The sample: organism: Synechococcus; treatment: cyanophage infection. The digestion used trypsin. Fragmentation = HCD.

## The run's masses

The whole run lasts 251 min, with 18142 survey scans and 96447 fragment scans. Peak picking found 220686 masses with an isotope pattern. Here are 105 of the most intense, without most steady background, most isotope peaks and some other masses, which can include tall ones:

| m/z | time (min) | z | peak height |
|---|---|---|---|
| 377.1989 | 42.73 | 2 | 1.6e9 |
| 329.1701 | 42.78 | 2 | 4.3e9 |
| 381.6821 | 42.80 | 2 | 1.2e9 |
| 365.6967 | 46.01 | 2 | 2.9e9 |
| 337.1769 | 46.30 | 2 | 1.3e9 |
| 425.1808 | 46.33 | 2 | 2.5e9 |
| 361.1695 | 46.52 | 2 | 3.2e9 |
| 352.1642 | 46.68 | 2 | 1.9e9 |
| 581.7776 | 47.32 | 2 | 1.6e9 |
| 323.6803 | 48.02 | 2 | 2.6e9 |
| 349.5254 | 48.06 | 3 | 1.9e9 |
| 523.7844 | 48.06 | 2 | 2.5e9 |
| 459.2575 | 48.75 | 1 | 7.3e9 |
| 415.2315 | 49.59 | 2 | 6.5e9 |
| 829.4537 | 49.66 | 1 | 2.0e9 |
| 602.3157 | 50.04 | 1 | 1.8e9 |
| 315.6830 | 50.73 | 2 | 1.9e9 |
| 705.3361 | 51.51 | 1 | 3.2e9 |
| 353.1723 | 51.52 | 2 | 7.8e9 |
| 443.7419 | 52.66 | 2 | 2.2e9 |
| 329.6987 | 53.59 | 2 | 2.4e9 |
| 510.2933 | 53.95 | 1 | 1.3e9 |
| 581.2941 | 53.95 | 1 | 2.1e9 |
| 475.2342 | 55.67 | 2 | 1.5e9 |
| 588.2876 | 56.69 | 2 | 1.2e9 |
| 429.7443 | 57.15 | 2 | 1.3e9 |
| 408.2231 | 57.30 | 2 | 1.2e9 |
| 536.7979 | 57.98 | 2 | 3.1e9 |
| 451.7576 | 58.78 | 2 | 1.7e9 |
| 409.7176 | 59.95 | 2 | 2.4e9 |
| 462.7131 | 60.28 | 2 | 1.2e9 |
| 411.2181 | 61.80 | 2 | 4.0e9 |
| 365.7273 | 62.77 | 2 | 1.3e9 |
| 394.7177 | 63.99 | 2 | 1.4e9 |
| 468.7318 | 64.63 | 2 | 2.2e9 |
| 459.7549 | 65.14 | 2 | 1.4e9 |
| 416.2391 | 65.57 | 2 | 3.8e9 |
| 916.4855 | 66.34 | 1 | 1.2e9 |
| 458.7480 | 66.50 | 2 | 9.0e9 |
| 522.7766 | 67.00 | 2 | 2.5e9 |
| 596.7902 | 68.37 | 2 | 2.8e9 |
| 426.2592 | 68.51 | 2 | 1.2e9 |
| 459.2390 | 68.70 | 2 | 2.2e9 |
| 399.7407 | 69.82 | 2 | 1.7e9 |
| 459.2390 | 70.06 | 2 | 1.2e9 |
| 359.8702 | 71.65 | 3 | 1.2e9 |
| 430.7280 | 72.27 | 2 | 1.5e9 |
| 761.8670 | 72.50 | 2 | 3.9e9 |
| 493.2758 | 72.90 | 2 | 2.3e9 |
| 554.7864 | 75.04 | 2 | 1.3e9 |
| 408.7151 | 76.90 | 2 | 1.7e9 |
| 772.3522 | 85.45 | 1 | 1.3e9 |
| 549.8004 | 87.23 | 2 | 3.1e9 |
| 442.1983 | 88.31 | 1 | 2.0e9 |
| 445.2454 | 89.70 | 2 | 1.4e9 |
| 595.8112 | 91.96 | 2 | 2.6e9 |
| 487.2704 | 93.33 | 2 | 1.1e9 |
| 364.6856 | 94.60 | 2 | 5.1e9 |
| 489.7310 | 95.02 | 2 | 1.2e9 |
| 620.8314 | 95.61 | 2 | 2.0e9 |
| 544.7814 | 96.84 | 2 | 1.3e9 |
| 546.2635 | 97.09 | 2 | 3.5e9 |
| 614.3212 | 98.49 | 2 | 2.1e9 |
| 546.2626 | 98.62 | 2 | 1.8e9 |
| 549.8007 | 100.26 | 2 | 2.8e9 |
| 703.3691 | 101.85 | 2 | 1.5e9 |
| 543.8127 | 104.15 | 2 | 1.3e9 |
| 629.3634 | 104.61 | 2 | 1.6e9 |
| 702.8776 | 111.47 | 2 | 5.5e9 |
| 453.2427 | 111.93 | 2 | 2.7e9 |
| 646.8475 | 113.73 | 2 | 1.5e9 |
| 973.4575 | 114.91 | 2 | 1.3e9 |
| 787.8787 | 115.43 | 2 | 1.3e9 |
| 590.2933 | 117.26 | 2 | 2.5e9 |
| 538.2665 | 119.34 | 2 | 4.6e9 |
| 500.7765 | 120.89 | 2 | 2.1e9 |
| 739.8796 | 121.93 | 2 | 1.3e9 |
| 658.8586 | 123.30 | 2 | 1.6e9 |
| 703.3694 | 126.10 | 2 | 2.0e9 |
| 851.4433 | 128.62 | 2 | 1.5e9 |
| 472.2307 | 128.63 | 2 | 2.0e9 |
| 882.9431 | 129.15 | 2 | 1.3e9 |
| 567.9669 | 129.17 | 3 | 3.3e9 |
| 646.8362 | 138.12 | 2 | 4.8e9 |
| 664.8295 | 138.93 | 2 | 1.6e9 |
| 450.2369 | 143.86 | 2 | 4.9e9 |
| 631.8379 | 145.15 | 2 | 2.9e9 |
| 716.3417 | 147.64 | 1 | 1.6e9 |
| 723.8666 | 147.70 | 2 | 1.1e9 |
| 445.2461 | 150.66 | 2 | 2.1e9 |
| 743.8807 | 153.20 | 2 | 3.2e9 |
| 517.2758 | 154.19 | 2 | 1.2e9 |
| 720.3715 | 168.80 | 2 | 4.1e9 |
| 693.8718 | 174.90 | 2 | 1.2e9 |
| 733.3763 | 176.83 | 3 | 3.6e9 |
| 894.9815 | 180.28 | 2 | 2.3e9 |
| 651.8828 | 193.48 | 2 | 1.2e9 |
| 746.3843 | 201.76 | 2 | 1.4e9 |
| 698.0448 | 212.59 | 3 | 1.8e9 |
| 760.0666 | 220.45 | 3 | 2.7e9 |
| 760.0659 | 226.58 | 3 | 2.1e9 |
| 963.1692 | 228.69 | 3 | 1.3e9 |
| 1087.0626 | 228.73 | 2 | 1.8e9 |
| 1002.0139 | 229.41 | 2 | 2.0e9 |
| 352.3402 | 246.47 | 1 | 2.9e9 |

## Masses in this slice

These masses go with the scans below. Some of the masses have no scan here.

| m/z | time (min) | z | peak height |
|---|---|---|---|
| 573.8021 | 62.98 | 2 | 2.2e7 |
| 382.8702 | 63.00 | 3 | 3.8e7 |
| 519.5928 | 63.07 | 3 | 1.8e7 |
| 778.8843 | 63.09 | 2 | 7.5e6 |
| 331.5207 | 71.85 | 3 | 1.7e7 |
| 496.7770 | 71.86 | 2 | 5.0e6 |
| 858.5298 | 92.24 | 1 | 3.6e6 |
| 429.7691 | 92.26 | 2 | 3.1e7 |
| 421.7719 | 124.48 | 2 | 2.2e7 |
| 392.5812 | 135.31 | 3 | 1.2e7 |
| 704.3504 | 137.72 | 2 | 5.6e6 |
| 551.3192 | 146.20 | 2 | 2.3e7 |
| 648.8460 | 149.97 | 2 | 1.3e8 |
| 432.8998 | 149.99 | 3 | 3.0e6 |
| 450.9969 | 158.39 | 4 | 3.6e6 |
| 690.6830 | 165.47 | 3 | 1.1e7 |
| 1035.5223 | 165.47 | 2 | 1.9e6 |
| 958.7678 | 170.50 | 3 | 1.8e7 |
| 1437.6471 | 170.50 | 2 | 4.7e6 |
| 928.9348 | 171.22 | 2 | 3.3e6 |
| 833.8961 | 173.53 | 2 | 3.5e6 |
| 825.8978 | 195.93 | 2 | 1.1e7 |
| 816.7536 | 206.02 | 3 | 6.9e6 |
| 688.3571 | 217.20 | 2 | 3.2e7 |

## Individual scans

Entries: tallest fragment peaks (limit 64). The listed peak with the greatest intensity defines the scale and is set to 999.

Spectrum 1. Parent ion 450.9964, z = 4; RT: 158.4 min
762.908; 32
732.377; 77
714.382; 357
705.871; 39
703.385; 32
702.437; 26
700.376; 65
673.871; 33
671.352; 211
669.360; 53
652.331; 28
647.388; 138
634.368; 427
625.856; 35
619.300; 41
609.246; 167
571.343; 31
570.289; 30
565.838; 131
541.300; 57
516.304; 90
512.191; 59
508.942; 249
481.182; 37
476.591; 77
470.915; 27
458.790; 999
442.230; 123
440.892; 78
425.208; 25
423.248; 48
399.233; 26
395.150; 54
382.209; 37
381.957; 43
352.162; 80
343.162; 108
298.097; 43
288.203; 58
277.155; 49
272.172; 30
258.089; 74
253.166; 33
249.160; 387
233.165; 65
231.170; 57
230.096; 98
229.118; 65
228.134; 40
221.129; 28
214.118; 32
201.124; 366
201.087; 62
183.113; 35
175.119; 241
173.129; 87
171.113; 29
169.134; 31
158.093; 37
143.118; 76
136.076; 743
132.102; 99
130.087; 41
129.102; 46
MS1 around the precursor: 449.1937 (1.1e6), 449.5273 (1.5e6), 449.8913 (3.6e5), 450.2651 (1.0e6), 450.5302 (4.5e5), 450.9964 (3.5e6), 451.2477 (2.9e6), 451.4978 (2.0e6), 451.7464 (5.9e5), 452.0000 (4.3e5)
Interpretation: LYPC(cam)HVDLRPYVLR
Match probability: 0.99
What each peak is: y7++ 458.790; immonium Y 136.076; y10++ 634.368; a2+ 249.160; internal DL-CO 201.124; y11++ 714.382; y12+++ 508.942; y1+ 175.119; internal PC(cam)HVD 609.246; y5+ 647.388; y9++ 565.838; internal PC(cam)-CO 230.096; y8++ 516.304; internal HVD 352.162; y11+++ 476.591; internal PC(cam) 258.089; internal DL 229.118; internal C(cam)HVD 512.191; y2+ 288.203; internal PC(cam)H 395.150; b2+ 277.155; y10+++ 423.248; internal C(cam)H 298.097; y12++++ 381.957; y11-NH3++ 705.871; y12++++ iso1 382.209; y1-NH3+ 158.093; y10-NH3++ 625.856; y12++ 762.908

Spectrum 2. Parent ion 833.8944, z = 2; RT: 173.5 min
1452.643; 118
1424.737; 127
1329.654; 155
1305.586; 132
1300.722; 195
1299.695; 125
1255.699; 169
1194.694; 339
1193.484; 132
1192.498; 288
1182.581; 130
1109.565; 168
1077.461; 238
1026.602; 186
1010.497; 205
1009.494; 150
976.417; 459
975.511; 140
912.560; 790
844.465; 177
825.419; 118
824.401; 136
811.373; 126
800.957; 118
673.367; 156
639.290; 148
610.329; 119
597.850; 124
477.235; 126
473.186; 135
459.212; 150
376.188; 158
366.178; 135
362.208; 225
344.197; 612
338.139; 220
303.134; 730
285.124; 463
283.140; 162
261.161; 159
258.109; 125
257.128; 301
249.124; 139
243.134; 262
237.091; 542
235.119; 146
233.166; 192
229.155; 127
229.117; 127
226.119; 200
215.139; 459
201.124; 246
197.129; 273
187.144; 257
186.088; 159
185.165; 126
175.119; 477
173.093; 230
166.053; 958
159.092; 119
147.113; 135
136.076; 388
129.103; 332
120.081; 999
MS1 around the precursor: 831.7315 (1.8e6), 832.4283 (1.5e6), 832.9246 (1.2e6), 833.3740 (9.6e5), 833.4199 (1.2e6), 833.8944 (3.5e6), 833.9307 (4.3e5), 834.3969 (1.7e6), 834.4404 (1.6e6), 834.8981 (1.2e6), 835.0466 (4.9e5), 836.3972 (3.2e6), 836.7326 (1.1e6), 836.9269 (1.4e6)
Interpretation: ITFLDTPGHEAFTAM(ox)
Match probability: 0.75
Runners-up: LTFLDTPGHEAFTAM(ox) (0.25)
Mass alone cannot separate the I and L versions.
What each peak is (best match): immonium F 120.081; y1+ 166.053; b3-H2O+ 344.197; y2+ 237.091; b2+ 215.139; y9+ 976.417; y11+ 1192.498; b2-H2O+ 197.129; a2+ 187.144; y10+ 1077.461; y2-CH4SO+ 173.093; b3+ 362.208; y3+ 338.139; internal FLD 376.188; b12+ 1329.654; internal PGHEAF 639.290; y12+ 1305.586; b11+ 1182.581; internal TFLD 477.235; y13+ 1452.643

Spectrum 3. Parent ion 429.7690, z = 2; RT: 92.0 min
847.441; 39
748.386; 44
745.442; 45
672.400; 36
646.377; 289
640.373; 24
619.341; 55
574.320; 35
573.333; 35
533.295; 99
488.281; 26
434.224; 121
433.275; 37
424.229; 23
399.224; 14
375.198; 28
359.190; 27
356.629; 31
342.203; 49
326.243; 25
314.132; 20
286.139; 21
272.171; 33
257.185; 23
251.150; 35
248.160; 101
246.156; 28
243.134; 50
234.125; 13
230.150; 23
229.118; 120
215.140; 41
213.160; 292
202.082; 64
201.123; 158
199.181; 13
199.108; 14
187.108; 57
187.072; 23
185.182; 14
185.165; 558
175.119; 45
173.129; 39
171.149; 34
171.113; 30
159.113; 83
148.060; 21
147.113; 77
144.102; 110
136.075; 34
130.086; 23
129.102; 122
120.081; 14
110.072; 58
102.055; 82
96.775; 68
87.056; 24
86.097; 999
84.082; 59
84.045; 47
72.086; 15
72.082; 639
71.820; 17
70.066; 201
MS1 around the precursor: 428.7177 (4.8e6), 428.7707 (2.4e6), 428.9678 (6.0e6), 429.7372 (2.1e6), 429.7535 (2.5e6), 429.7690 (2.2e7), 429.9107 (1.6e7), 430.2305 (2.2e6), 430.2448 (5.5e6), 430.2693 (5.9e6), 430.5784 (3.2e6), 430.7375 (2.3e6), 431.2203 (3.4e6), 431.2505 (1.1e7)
Interpretation: IVIVGETK
Match probability: 0.99
What each peak is: immonium L/I 86.097; immonium V 72.082; a2+ 185.165; b2+ 213.160; y6+ 646.377; y1-H2O+ 129.102; y4+ 434.224; y2+ 248.160; y5+ 533.295; immonium E 102.055; y1+ 147.113; immonium K-NH3 84.082; immonium E-H2O 84.045; y7+ 745.442; y3-H2O+ 359.190; b3+ 326.243; y1-NH3+ 130.086; y2-H2O+ 230.150; internal GE 187.072; internal VGE 286.139; internal IVGE 399.224

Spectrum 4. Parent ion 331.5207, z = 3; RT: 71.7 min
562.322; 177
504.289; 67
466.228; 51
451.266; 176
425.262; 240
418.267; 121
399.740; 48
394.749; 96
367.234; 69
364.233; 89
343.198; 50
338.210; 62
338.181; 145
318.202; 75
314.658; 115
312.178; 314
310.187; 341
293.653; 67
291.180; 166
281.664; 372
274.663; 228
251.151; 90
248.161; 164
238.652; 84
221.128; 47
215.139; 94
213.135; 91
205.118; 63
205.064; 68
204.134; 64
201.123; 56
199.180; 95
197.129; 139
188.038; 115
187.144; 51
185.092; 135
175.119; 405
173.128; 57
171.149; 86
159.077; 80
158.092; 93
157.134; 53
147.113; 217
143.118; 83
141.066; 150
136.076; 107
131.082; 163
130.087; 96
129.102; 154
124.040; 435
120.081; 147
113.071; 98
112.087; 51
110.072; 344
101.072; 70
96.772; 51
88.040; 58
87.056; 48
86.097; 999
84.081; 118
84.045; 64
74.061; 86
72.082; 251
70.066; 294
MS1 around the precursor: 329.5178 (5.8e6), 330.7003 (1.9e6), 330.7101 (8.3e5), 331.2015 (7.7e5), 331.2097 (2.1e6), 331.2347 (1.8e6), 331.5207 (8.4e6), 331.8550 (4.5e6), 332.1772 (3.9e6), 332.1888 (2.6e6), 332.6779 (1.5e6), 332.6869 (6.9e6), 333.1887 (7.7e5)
Interpretation: GM(ox)LLHIHR
Match probability: 0.99
What each peak is: immonium L/I 86.097; y1+ 175.119; y4++ 281.664; immonium H 110.072; precursor-CH4SO+++ 310.187; y2+ 312.178; y3+ 425.262; y4+ 562.322; b2-CH4SO+ 141.066; y6++ 394.749; y1-NH3+ 158.092; y3++ 213.135; internal LLH 364.233; b4-CH4SO+ 367.234; b2+ 205.064; y5++ 338.210; immonium R-NH3 112.087

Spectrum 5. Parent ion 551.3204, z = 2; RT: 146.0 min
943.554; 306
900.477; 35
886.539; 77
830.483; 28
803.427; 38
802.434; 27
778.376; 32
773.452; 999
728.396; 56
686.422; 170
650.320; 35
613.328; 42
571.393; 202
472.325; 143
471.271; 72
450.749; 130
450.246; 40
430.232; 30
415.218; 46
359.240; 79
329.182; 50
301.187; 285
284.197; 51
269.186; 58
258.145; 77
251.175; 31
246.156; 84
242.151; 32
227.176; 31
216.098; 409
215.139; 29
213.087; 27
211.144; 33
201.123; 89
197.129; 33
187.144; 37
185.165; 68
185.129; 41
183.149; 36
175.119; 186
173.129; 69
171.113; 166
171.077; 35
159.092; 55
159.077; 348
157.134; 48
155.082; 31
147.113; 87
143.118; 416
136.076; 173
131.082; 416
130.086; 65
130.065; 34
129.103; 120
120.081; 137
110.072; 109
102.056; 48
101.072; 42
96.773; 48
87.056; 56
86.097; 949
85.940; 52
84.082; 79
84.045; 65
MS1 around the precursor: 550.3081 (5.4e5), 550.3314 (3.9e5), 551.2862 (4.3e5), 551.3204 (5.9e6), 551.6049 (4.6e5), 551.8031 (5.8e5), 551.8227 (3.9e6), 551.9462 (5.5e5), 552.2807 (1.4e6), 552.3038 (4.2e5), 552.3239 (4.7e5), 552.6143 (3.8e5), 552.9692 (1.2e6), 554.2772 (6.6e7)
Interpretation: SAGISDVLIAR
Match probability: 0.99
What each peak is: y7+ 773.452; immonium L/I 86.097; a2+ 131.082; internal GI-CO 143.118; b3+ 216.098; b2+ 159.077; y9+ 943.554; a4+ 301.187; y5+ 571.393; y1+ 175.119; y6+ 686.422; internal GI 171.113; y4+ 472.325; internal IS 201.123; y2+ 246.156; y3+ 359.240; internal GIS 258.145; y8+ 886.539; internal IS-CO 173.129; b4+ 329.182; internal IA-CO 157.134; internal ISDV 415.218; internal IA 185.129; internal AGI 242.151; internal LI 227.176

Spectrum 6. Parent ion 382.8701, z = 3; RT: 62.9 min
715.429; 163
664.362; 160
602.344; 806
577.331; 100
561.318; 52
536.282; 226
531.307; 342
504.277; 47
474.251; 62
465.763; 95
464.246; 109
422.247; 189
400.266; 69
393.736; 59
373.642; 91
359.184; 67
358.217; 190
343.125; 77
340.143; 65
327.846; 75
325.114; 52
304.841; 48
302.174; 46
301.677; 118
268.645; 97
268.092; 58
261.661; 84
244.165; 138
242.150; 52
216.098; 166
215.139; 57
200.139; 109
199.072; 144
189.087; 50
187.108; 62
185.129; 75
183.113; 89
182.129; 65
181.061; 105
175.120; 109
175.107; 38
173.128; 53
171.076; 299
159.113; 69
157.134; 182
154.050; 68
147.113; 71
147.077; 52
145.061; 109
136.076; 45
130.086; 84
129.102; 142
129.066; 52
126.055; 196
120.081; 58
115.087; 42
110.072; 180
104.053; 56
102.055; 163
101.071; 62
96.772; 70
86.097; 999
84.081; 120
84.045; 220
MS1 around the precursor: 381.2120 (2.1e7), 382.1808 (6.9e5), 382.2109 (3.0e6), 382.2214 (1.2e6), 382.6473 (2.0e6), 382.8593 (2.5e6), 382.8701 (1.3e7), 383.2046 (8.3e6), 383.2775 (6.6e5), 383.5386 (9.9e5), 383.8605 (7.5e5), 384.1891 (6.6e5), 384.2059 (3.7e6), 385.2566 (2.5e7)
Interpretation: ESSGAIAMRPK
Match probability: 0.99
What each peak is: immonium L/I 86.097; y5+ 602.344; y4+ 531.307; immonium E-H2O 84.045; y6++ 358.217; y8++ 422.247; internal AI-CO 157.134; internal SGA 216.098; y6+ 715.429; a1+ 102.055; b2-H2O+ 199.072; y1-H2O+ 129.102; y2+ 244.165; immonium K-NH3 84.081; y5++ 301.677; internal SG 145.061; y9++ 465.763; y1-NH3+ 130.086; b4-H2O+ 343.125; internal AI 185.129; y1+ 147.113; y3+ 400.266; internal AMR 359.184; internal GA-CO 101.071; y7++ 393.736; immonium M 104.053; internal GAI 242.150; internal GA 129.066; a2+ 189.087

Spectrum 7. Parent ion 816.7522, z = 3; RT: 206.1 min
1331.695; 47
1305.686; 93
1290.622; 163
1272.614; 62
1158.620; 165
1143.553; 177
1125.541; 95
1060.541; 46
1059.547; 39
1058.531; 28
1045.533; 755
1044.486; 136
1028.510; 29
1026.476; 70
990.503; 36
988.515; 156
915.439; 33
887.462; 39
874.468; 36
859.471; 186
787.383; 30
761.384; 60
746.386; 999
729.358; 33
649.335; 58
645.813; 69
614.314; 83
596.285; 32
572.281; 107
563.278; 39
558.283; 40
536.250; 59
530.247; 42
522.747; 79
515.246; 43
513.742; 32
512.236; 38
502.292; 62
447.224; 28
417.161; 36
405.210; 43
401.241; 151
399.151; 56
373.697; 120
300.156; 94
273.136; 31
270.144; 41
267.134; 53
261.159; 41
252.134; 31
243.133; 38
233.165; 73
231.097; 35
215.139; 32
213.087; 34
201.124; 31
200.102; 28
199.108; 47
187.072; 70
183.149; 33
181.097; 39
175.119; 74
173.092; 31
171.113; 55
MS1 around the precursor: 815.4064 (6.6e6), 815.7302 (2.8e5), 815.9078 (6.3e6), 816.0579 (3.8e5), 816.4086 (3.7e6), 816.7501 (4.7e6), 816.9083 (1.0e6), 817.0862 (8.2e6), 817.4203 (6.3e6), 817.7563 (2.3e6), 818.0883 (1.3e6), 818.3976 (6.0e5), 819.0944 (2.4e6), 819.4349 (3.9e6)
Interpretation: ETGEIKEQEVFIGELPLMTER
Match probability: 0.99
What each peak is: y6+ 746.386; y9+ 1045.533; y7+ 859.471; b10+ 1143.553; y10+ 1158.620; b11+ 1290.622; y8+ 988.515; b9+ 1044.486; y6++ 373.697; b10++ 572.281; b10-H2O+ 1125.541; internal GEI 300.156; y11+ 1305.686; b9++ 522.747; y1+ 175.119; internal FI-CO 233.165; internal GE 187.072; b9-H2O+ 1026.476; b11++ 645.813; b11-H2O+ 1272.614; y4+ 536.250; y5+ 649.335; b4-H2O+ 399.151; internal IG 171.113; internal KEQE 515.246; y3+ 405.210; b5+ 530.247; internal FI 261.159; b10-H2O++ 563.278; b5-H2O+ 512.236; internal EI 243.133; b4+ 417.161; b2+ 231.097; b2-H2O+ 213.087; b8+ 915.439; y6-NH3+ 729.358; b9-H2O++ 513.742; internal EI-CO 215.139; b7+ 787.383; y9-NH3+ 1028.510; internal FIGE 447.224

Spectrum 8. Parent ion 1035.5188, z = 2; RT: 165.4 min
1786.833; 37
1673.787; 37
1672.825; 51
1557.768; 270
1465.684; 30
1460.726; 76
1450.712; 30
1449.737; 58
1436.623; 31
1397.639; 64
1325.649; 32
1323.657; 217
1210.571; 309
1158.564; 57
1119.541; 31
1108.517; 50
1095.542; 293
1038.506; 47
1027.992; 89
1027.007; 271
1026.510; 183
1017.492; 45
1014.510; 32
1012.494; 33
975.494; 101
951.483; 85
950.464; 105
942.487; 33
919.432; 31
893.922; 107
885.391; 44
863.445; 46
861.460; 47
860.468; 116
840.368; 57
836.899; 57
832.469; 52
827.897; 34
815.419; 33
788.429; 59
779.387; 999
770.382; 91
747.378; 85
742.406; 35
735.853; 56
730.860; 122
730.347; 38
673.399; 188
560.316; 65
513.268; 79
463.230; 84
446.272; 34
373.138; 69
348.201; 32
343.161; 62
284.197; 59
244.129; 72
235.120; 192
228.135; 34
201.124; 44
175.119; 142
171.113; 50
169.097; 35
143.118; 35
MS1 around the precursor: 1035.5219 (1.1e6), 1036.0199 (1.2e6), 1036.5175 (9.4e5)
Interpretation: GLINDPHLDGSYDINTGLR
Match probability: 0.99
What each peak is: y14++ 779.387; y11+ 1210.571; y10+ 1095.542; precursor-NH3++ 1027.007; y14+ 1557.768; y12+ 1323.657; internal PH 235.120; y6+ 673.399; precursor-H2O++ 1026.510; y1+ 175.119; y13++ 730.860; b8+ 860.468; y16++ 893.922; y17++ 950.464; b9+ 975.494; y14-H2O++ 770.382; b7+ 747.378; y8+ 951.483; internal DPHL 463.230; b5+ 513.268; y13+ 1460.726; y5+ 560.316; b13+ 1397.639; internal IND 343.161; y7+ 788.429; b3+ 284.197; y15++ 836.899; a8+ 832.469; b2+ 171.113; b7-NH3+ 730.347; y16+ 1786.833; a2+ 143.118; internal IN 228.135; y4+ 446.272; y15-H2O++ 827.897; b10-H2O+ 1014.510; internal PHL 348.201; b11+ 1119.541

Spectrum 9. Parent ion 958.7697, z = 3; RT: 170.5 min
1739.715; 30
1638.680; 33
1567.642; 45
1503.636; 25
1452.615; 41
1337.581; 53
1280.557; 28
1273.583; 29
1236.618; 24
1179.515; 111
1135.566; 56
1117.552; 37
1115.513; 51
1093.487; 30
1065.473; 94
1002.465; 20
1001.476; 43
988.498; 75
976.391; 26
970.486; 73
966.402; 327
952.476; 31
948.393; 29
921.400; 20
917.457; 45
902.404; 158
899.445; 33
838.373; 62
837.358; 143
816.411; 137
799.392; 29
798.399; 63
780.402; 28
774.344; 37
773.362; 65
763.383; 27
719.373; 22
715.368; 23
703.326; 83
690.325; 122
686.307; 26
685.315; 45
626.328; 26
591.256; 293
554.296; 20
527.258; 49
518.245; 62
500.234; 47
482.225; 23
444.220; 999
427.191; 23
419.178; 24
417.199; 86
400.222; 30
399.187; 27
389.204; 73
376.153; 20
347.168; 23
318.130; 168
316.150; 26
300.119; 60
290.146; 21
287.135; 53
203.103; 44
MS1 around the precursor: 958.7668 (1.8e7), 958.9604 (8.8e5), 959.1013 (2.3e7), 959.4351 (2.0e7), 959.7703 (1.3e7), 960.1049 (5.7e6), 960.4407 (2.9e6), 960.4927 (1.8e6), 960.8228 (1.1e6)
Interpretation: TTDVTGQITAFTADDGSSVE(cam)MVM(ox)PGDR
Match probability: 0.40
Runners-up: TTDVTGQITAFTADDGSSVEM(cam)VM(ox)PGDR (0.30)
Localization is not certain.
What each peak is (best match): y4+ 444.220; y5+ 591.256; b3+ 318.130; b8+ 816.411; y6+ 690.325; b4+ 417.199; b7+ 703.326; b10+ 988.498; a4+ 389.204; b10-H2O+ 970.486; b8-H2O+ 798.399; b5+ 518.245; b3-H2O+ 300.119; b11+ 1135.566; internal TGQ 287.135; y12+ 1337.581; y5-CH4SO+ 527.258; b5-H2O+ 500.234; b7-H2O+ 685.315; y14+ 1567.642; b9+ 917.457; b2+ 203.103; y13+ 1452.615; b11-H2O+ 1117.552; y15+ 1638.680; b9-H2O+ 899.445; y16+ 1739.715; internal TGQI 400.222; y12-CH4SO+ 1273.583; b8-NH3+ 799.392; y11+ 1280.557; b4-H2O+ 399.187; internal TDV 316.150; y6-CH4SO+ 626.328; b7-NH3+ 686.307; y14-CH4SO+ 1503.636; b12+ 1236.618; y3+ 347.168; y4-NH3+ 427.191; y2+ 290.146

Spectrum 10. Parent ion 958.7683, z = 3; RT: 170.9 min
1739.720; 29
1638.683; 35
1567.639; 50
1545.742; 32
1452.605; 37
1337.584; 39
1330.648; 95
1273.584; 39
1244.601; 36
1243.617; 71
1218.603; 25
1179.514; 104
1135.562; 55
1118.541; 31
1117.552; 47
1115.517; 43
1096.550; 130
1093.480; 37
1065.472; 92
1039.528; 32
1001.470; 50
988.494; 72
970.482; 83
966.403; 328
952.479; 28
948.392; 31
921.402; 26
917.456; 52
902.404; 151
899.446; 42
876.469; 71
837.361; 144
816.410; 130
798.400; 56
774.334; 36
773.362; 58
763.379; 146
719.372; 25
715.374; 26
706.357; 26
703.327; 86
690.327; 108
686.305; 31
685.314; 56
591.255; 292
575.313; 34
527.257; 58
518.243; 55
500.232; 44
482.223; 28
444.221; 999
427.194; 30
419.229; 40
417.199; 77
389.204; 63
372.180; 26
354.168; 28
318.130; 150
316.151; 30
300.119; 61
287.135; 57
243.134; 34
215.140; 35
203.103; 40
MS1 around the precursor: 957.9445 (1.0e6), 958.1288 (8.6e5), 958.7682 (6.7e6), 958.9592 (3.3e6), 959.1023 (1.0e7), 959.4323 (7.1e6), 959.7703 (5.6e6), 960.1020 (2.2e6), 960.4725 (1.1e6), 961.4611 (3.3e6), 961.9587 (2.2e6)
Interpretation: TTDVTGQITAFTADDGSSVEM(cam)VM(ox)PGDR
Match probability: 0.35
Runners-up: TTDVTGQITAFTADDGSSVE(cam)MVM(ox)PGDR (0.35)
Localization is not certain.
What each peak is (best match): y4+ 444.221; y5+ 591.255; b3+ 318.130; b8+ 816.410; y6+ 690.327; b7+ 703.327; b10-H2O+ 970.482; b4+ 417.199; b10+ 988.494; a4+ 389.204; b3-H2O+ 300.119; y5-CH4SO+ 527.257; internal TGQ 287.135; b8-H2O+ 798.400; b7-H2O+ 685.314; b11+ 1135.562; b5+ 518.243; b9+ 917.456; y14+ 1567.639; b11-H2O+ 1117.552; b5-H2O+ 500.232; b9-H2O+ 899.446; b2+ 203.103; y12-CH4SO+ 1273.584; y12+ 1337.584; y13+ 1452.605; internal IT 215.140; y15+ 1638.683; b7-NH3+ 686.305; b11-NH3+ 1118.541; internal TDV 316.151; y4-NH3+ 427.194; y16+ 1739.720; b12-H2O+ 1218.603

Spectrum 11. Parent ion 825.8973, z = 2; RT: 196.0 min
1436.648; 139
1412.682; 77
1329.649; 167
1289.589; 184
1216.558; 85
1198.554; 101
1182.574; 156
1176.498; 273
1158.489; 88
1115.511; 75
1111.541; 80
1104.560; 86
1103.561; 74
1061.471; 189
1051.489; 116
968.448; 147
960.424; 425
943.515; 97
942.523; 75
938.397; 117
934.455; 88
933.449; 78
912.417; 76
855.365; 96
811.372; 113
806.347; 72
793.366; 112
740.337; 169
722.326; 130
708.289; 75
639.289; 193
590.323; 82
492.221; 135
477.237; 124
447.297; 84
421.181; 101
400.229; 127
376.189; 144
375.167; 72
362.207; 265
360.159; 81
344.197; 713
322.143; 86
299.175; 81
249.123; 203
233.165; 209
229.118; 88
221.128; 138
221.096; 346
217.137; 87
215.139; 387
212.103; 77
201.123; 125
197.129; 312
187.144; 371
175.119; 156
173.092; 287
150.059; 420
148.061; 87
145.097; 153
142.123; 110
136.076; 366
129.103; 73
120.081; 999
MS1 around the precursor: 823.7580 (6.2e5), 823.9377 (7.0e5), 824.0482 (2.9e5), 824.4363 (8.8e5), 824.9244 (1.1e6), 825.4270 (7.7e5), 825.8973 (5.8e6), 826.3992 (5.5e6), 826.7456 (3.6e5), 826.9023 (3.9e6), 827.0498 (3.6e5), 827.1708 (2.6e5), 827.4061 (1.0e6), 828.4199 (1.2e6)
Interpretation: ITFLDTPGHEAFTAM
Match probability: 0.75
Runners-up: LTFLDTPGHEAFTAM (0.25)
Mass alone cannot separate the I and L versions.
What each peak is (best match): immonium F 120.081; b3-H2O+ 344.197; y9+ 960.424; y1+ 150.059; b2+ 215.139; a2+ 187.144; y2+ 221.096; b2-H2O+ 197.129; internal TA 173.092; y11+ 1176.498; b3+ 362.207; internal TF 249.123; internal PGHEAF 639.289; y10+ 1061.471; y12+ 1289.589; b12+ 1329.649; b11+ 1182.574; internal TA-CO 145.097; internal FLD 376.189; y13+ 1436.648; internal TF-CO 221.128; internal PGHEA 492.221; internal LD-CO 201.123; internal TFLD 477.237; internal PGHE 421.181; y11-H2O+ 1158.489; internal LD 229.118; y3+ 322.143; b5+ 590.323; b10+ 1111.541; b13-H2O+ 1412.682; y7+ 806.347

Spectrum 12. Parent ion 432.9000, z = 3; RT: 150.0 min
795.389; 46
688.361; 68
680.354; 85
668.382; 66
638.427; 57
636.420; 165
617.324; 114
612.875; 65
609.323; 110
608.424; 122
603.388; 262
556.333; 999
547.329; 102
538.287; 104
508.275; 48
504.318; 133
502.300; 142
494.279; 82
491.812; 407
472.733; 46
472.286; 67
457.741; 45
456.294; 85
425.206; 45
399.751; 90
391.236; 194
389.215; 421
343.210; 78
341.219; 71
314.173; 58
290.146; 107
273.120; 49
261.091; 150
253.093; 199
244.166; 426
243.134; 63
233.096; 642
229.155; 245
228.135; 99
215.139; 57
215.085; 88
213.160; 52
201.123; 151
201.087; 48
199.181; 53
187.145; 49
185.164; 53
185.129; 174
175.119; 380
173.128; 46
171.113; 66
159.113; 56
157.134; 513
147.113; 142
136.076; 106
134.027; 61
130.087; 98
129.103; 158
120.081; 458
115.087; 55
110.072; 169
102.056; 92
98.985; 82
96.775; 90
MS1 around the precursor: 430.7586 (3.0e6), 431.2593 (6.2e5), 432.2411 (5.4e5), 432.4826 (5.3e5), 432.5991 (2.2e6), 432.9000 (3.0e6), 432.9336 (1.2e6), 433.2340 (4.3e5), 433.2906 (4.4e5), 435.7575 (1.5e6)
Interpretation: TPPELAADIVDR
Match probability: 0.99
What each peak is: y3+ 389.215; y1+ 175.119; y4+ 502.300; y5+ 617.324; b6+ 609.323; y2+ 290.146; b5+ 538.287; immonium E 102.056; b7+ 680.354; y6+ 688.361; a2+ 171.113; y2-NH3+ 273.120; b8+ 795.389; b4+ 425.206

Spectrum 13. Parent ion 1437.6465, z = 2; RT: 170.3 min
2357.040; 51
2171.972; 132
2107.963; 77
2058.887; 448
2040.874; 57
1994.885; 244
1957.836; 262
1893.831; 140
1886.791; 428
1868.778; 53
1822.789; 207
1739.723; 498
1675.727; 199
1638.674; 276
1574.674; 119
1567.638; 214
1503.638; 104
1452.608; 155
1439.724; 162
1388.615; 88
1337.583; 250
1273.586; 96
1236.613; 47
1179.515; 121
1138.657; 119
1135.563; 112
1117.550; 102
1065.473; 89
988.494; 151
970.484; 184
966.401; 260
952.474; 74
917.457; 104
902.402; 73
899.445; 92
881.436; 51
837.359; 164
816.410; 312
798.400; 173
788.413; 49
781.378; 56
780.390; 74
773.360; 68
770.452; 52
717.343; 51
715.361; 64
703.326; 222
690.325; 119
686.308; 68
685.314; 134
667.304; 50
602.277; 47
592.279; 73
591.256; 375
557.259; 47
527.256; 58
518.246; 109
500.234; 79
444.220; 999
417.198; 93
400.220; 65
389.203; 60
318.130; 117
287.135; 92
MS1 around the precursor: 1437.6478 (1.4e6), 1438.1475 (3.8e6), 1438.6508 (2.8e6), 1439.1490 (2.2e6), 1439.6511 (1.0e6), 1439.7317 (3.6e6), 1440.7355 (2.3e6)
Interpretation: TTDVTGQITAFTADDGSSVE(cam)MVM(ox)PGDR
Match probability: 0.40
Runners-up: TTDVTGQITAFTADDGSSVEM(cam)VM(ox)PGDR (0.30)
Localization is not certain.
What each peak is (best match): y4+ 444.220; y16+ 1739.723; y19+ 2058.887; y17+ 1886.791; y5+ 591.256; b8+ 816.410; y15+ 1638.674; y18+ 1957.836; y12+ 1337.583; y19-CH4SO+ 1994.885; b7+ 703.326; y14+ 1567.638; y17-CH4SO+ 1822.789; y16-CH4SO+ 1675.727; b10-H2O+ 970.484; b8-H2O+ 798.400; y13+ 1452.608; b10+ 988.494; y18-CH4SO+ 1893.831; b7-H2O+ 685.314; y20+ 2171.972; y15-CH4SO+ 1574.674; y6+ 690.325; b3+ 318.130; b11+ 1135.563; b5+ 518.246; b9+ 917.457; y14-CH4SO+ 1503.638; b11-H2O+ 1117.550; y12-CH4SO+ 1273.586; b4+ 417.198; internal TGQ 287.135; b9-H2O+ 899.445; y13-CH4SO+ 1388.615; b5-H2O+ 500.234; y20-CH4SO+ 2107.963; internal TGQI 400.220; a4+ 389.203; y5-CH4SO+ 527.256; y19-H2O+ 2040.874; y17-H2O+ 1868.778; y22+ 2357.040; a8+ 788.413; b12+ 1236.613; b6-H2O+ 557.259

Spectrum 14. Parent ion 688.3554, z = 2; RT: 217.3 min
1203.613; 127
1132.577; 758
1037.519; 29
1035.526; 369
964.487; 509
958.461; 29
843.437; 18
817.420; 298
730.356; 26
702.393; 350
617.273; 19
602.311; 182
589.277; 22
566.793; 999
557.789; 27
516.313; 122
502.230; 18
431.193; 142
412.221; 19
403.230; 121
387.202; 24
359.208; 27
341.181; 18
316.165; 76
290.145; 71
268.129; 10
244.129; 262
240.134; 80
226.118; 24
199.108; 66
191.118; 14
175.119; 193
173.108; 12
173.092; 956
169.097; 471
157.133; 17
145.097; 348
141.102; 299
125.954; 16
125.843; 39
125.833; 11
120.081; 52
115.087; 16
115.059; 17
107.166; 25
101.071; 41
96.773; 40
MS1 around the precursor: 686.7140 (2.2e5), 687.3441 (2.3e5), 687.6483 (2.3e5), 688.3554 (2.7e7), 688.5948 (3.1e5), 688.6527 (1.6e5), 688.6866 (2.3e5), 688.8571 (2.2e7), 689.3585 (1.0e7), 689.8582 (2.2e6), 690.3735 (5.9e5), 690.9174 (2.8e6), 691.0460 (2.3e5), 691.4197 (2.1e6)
Interpretation: TAAPAFDWLLDR
Match probability: 0.99
What each peak is: y9++ 566.793; b2+ 173.092; y9+ 1132.577; y7+ 964.487; internal AP 169.097; y8+ 1035.526; y5+ 702.393; a2+ 145.097; internal AP-CO 141.102; y6+ 817.420; b3+ 244.129; y1+ 175.119; y10++ 602.311; internal PAFD 431.193; y10+ 1203.613; y4+ 516.313; y3+ 403.230; internal AAP 240.134; internal PAF 316.165; y2+ 290.145; immonium F 120.081; y9-H2O++ 557.789; internal PAFDWL 730.356; b3-H2O+ 226.118; internal APAF 387.202; internal PAFDW 617.273; b5+ 412.221; b4+ 341.181

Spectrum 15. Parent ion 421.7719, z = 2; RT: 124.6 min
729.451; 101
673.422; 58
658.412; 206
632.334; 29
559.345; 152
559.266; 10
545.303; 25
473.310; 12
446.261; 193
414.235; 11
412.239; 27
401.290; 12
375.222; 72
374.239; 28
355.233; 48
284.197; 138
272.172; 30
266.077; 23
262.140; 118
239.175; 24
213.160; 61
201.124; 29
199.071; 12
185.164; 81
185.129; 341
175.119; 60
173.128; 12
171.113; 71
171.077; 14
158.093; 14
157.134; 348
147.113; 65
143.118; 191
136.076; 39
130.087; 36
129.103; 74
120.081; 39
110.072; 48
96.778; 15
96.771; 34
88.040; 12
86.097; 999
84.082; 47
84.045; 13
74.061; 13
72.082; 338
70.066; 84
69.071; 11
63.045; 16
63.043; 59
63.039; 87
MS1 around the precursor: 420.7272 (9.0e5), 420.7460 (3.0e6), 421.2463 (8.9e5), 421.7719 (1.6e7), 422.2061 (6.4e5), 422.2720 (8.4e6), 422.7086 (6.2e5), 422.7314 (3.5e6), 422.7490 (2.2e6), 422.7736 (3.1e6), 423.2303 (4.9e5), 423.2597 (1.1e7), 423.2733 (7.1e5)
Interpretation: LAVIAIDK
Match probability: 0.99
What each peak is: immonium L/I 86.097; a2+ 157.134; b2+ 185.129; immonium V 72.082; y6+ 658.412; y4+ 446.261; internal AV-CO 143.118; y5+ 559.345; b3+ 284.197; y2+ 262.140; y7+ 729.451; internal VI-CO 185.164; y1-H2O+ 129.103; y3+ 375.222; internal AV 171.113; y1+ 147.113; internal VI 213.160; internal AVIA 355.233; immonium K-NH3 84.082; y1-NH3+ 130.087; immonium D 88.040

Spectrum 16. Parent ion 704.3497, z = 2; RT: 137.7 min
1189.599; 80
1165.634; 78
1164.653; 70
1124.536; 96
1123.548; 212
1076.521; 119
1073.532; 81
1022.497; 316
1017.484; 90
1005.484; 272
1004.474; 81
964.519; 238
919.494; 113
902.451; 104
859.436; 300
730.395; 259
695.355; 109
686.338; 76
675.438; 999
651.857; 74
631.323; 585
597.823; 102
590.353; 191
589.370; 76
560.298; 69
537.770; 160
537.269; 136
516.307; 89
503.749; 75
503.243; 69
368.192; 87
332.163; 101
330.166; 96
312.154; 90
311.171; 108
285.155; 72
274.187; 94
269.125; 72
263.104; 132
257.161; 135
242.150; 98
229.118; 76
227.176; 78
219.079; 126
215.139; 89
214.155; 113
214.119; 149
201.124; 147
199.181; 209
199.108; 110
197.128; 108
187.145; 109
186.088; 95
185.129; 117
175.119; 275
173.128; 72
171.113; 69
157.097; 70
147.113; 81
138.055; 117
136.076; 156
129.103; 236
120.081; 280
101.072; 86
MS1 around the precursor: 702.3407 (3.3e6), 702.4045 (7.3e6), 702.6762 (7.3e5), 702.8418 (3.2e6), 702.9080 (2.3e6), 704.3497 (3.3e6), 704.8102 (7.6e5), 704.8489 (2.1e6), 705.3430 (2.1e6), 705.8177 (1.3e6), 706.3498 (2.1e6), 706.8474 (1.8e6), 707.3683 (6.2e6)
Interpretation: VGGATYQ(deam)VPMEVR
Match probability: 0.99
What each peak is: y5+ 631.323; y8+ 1022.497; y7+ 859.436; y1+ 175.119; b10+ 1005.484; y6+ 730.395; a2+ 129.103; y9+ 1123.548; immonium Y 136.076; b3+ 214.119; y2-NH3+ 257.161; precursor-H2O++ 695.355; internal GGA 186.088; y2+ 274.187; b5-H2O+ 368.192; y8-NH3++ iso1 503.749; b4+ 285.155; b2+ 157.097; y8-NH3++ 503.243

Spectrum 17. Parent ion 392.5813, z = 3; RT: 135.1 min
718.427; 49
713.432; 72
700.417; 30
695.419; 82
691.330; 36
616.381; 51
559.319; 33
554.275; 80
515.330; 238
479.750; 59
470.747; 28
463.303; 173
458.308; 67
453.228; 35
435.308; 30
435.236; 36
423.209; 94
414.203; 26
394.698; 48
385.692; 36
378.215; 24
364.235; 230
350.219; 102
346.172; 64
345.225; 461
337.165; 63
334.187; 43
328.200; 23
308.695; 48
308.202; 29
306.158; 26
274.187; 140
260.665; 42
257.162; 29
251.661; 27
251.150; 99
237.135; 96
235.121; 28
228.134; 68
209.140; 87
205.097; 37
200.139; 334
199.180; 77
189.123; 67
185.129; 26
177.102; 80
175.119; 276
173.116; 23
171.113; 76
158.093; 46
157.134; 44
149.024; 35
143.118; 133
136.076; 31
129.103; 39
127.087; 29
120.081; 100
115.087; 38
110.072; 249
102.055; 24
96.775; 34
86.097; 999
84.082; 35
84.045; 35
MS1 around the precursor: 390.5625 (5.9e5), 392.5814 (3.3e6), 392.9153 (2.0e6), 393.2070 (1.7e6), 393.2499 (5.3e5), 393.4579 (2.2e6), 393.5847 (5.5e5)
Interpretation: IVHLPTGLAVR
Match probability: 0.99
What each peak is: immonium L/I 86.097; y3+ 345.225; y1+ 175.119; immonium H 110.072; y5+ 515.330; b4+ 463.303; y2+ 274.187; internal GL-CO 143.118; b3+ 350.219; internal HL 251.150; internal VH 237.135; internal VH-CO 209.140; y7-H2O+ 695.419; internal GL 171.113; y7+ 713.432; y4+ 458.308; y6+ 616.381; b7+ 718.427; y6++ 308.695; y1-NH3+ 158.093; internal LA-CO 157.134; a4+ 435.308; b7-H2O+ 700.417; y2-NH3+ 257.162; internal LA 185.129; y3-NH3+ 328.200; y3++ 173.116

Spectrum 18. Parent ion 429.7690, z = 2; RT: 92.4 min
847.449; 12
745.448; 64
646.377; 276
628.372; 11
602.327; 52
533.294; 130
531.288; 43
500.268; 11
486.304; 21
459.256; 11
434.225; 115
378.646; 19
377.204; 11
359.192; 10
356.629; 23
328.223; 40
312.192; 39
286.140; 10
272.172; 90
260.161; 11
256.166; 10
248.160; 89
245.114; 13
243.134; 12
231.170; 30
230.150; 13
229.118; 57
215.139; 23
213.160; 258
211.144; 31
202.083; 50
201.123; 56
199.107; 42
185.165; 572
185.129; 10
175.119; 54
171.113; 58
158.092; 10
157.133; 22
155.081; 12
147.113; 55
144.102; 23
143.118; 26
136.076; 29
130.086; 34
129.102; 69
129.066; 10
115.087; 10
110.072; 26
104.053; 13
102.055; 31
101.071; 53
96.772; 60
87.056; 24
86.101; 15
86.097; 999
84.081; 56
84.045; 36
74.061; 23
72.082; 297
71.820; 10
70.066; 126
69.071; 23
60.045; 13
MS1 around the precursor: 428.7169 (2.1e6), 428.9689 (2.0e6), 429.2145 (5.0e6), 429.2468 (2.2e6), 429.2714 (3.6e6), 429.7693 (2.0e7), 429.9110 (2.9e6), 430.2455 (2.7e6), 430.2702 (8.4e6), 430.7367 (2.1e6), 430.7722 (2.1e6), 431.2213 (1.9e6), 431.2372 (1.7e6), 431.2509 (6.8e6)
The same precursor as scan 3 and at about the same time. The peaks in common include scan 3's b2+, y1+, y2+, y4+, y5+, y6+ and y7+.
Interpretation: IVIVGETK
Match probability: 0.99
What each peak is: immonium L/I 86.097; a2+ 185.165; immonium V 72.082; y6+ 646.377; b2+ 213.160; y5+ 533.294; y4+ 434.225; y2+ 248.160; y1-H2O+ 129.102; y7+ 745.448; immonium K-NH3 84.081; y1+ 147.113; immonium E-H2O 84.045; y1-NH3+ 130.086; immonium E 102.055; immonium T 74.061; y2-H2O+ 230.150; y3+ 377.204; y6-H2O+ 628.372; internal VGE 286.140; y3-H2O+ 359.192

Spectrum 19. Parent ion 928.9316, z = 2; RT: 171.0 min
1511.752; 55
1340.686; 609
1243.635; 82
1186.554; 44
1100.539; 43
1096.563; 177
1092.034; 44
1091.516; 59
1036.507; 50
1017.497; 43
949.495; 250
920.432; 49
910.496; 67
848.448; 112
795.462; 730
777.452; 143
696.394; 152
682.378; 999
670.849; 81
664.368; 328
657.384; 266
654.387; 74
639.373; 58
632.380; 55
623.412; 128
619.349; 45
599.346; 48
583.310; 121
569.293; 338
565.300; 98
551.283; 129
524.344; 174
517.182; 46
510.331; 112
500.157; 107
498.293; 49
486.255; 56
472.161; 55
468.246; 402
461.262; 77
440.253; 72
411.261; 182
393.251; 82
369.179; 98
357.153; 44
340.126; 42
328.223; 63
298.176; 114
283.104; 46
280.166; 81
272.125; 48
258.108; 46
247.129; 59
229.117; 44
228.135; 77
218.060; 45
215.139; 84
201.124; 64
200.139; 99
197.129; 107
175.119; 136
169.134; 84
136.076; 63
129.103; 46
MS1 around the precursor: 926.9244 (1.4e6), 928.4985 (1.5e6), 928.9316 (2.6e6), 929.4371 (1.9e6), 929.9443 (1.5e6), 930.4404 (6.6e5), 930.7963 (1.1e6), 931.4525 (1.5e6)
Interpretation: GAGC(cam)GNPFFTTDTTAALR
Match probability: 0.90
What each peak is: y12+ 1340.686; y9+ 949.495; y10+ 1096.563; y1+ 175.119; y8+ 848.448; b6-NH3+ 500.157; y11+ 1243.635; y12++ 670.849; y6+ 632.380; y14+ 1511.752; b6+ 517.182

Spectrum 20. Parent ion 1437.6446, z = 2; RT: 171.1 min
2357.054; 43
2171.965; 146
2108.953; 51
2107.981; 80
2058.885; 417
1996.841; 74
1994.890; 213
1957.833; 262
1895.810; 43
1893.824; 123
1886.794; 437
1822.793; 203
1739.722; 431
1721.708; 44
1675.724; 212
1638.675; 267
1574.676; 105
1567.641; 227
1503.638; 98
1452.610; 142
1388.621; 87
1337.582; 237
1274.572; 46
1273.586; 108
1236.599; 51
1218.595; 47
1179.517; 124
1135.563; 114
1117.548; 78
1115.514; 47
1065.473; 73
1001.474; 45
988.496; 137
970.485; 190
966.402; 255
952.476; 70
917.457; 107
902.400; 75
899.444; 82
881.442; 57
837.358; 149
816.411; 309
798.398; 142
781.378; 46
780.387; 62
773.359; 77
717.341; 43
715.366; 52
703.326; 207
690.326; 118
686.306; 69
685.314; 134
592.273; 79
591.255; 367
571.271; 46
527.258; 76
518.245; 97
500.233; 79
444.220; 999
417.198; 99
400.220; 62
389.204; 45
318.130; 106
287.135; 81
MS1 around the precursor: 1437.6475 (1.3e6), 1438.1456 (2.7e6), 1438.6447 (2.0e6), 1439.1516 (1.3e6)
Interpretation: TTDVTGQITAFTADDGSSVE(cam)MVM(ox)PGDR
Match probability: 0.40
Runners-up: TTDVTGQITAFTADDGSSVEM(cam)VM(ox)PGDR (0.30)
Localization is not certain.
What each peak is (best match): y4+ 444.220; y17+ 1886.794; y16+ 1739.722; y19+ 2058.885; y5+ 591.255; b8+ 816.411; y15+ 1638.675; y18+ 1957.833; y12+ 1337.582; y14+ 1567.641; y19-CH4SO+ 1994.890; y16-CH4SO+ 1675.724; b7+ 703.326; y17-CH4SO+ 1822.793; b10-H2O+ 970.485; y20+ 2171.965; y13+ 1452.610; b8-H2O+ 798.398; b10+ 988.496; b7-H2O+ 685.314; y18-CH4SO+ 1893.824; y6+ 690.326; b11+ 1135.563; y12-CH4SO+ 1273.586; b9+ 917.457; b3+ 318.130; y15-CH4SO+ 1574.676; b4+ 417.198; y14-CH4SO+ 1503.638; b5+ 518.245; y13-CH4SO+ 1388.621; b9-H2O+ 899.444; internal TGQ 287.135; b5-H2O+ 500.233; b11-H2O+ 1117.548; y5-CH4SO+ 527.258; b7-NH3+ 686.306; internal TGQI 400.220; b12-H2O+ 1218.595; a4+ 389.204; y16-H2O+ 1721.708; y22+ 2357.054

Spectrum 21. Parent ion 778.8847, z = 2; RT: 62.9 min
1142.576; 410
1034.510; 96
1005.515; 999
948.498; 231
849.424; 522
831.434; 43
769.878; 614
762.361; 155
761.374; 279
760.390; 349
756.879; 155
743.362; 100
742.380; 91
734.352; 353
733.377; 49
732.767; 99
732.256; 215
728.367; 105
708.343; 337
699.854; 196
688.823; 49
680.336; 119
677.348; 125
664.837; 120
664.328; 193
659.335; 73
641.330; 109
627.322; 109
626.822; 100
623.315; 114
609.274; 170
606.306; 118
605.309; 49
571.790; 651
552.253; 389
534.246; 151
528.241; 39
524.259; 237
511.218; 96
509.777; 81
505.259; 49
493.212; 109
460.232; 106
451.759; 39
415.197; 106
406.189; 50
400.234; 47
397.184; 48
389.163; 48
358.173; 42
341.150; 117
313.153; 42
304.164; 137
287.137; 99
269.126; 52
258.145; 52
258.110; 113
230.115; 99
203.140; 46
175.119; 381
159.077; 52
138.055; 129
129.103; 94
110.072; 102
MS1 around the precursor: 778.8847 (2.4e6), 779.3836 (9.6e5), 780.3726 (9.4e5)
Interpretation: TGAGQHGVATATVC(cam)AR
Match probability: 0.99
What each peak is: y10+ 1005.515; y11++ 571.790; precursor-H2O++ 769.878; y8+ 849.424; y11+ 1142.576; b6+ 552.253; y1+ 175.119; y7-H2O+ 760.390; b8+ 708.343; b9-H2O+ 761.374; a6+ 524.259; y9+ 948.498; y14++ 699.854; y13++ 664.328; b7+ 609.274; b9-NH3+ 762.361; b6-H2O+ 534.246; y6+ 677.348; y5+ 606.306; y12-NH3++ 627.322; b5+ 415.197; y15++ 728.367; immonium H 110.072; y12-H2O++ 626.822; b3+ 230.115; b4+ 287.137; b12-H2O+ 1034.510; y6-H2O+ 659.335; b4-H2O+ 269.126; b2+ 159.077; y3+ 406.189; y4+ 505.259; b5-H2O+ 397.184; y3-NH3+ 389.163; y8-H2O+ 831.434

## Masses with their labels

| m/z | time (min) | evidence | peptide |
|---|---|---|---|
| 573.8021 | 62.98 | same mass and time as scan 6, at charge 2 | ESSGAIAMRPK |
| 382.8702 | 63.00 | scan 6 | ESSGAIAMRPK |
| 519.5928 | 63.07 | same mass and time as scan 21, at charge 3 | TGAGQHGVATATVC(cam)AR |
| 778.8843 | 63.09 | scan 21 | TGAGQHGVATATVC(cam)AR |
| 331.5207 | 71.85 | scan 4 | GM(ox)LLHIHR |
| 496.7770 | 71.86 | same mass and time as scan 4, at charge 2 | GM(ox)LLHIHR |
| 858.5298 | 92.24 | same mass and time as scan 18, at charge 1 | IVIVGETK |
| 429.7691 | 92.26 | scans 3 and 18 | IVIVGETK |
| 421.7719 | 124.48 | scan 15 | LAVIAIDK |
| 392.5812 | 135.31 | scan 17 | IVHLPTGLAVR |
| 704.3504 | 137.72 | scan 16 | VGGATYQ(deam)VPMEVR |
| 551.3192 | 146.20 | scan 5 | SAGISDVLIAR |
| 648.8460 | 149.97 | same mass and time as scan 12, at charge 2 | TPPELAADIVDR |
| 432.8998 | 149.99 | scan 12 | TPPELAADIVDR |
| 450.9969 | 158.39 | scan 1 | LYPC(cam)HVDLRPYVLR |
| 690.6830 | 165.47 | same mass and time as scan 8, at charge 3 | GLINDPHLDGSYDINTGLR |
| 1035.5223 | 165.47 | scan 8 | GLINDPHLDGSYDINTGLR |
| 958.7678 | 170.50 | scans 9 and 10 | TTDVTGQITAFTADDGSSVE(cam)MVM(ox)PGDR (only a guess) |
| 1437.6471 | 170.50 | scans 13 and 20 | TTDVTGQITAFTADDGSSVE(cam)MVM(ox)PGDR (only a guess) |
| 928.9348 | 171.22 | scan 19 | GAGC(cam)GNPFFTTDTTAALR |
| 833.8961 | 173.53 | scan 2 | ITFLDTPGHEAFTAM(ox) (I or L uncertain) |
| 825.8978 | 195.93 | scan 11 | ITFLDTPGHEAFTAM (I or L uncertain) |
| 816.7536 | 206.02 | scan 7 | ETGEIKEQEVFIGELPLMTER |
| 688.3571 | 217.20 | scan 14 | TAAPAFDWLLDR |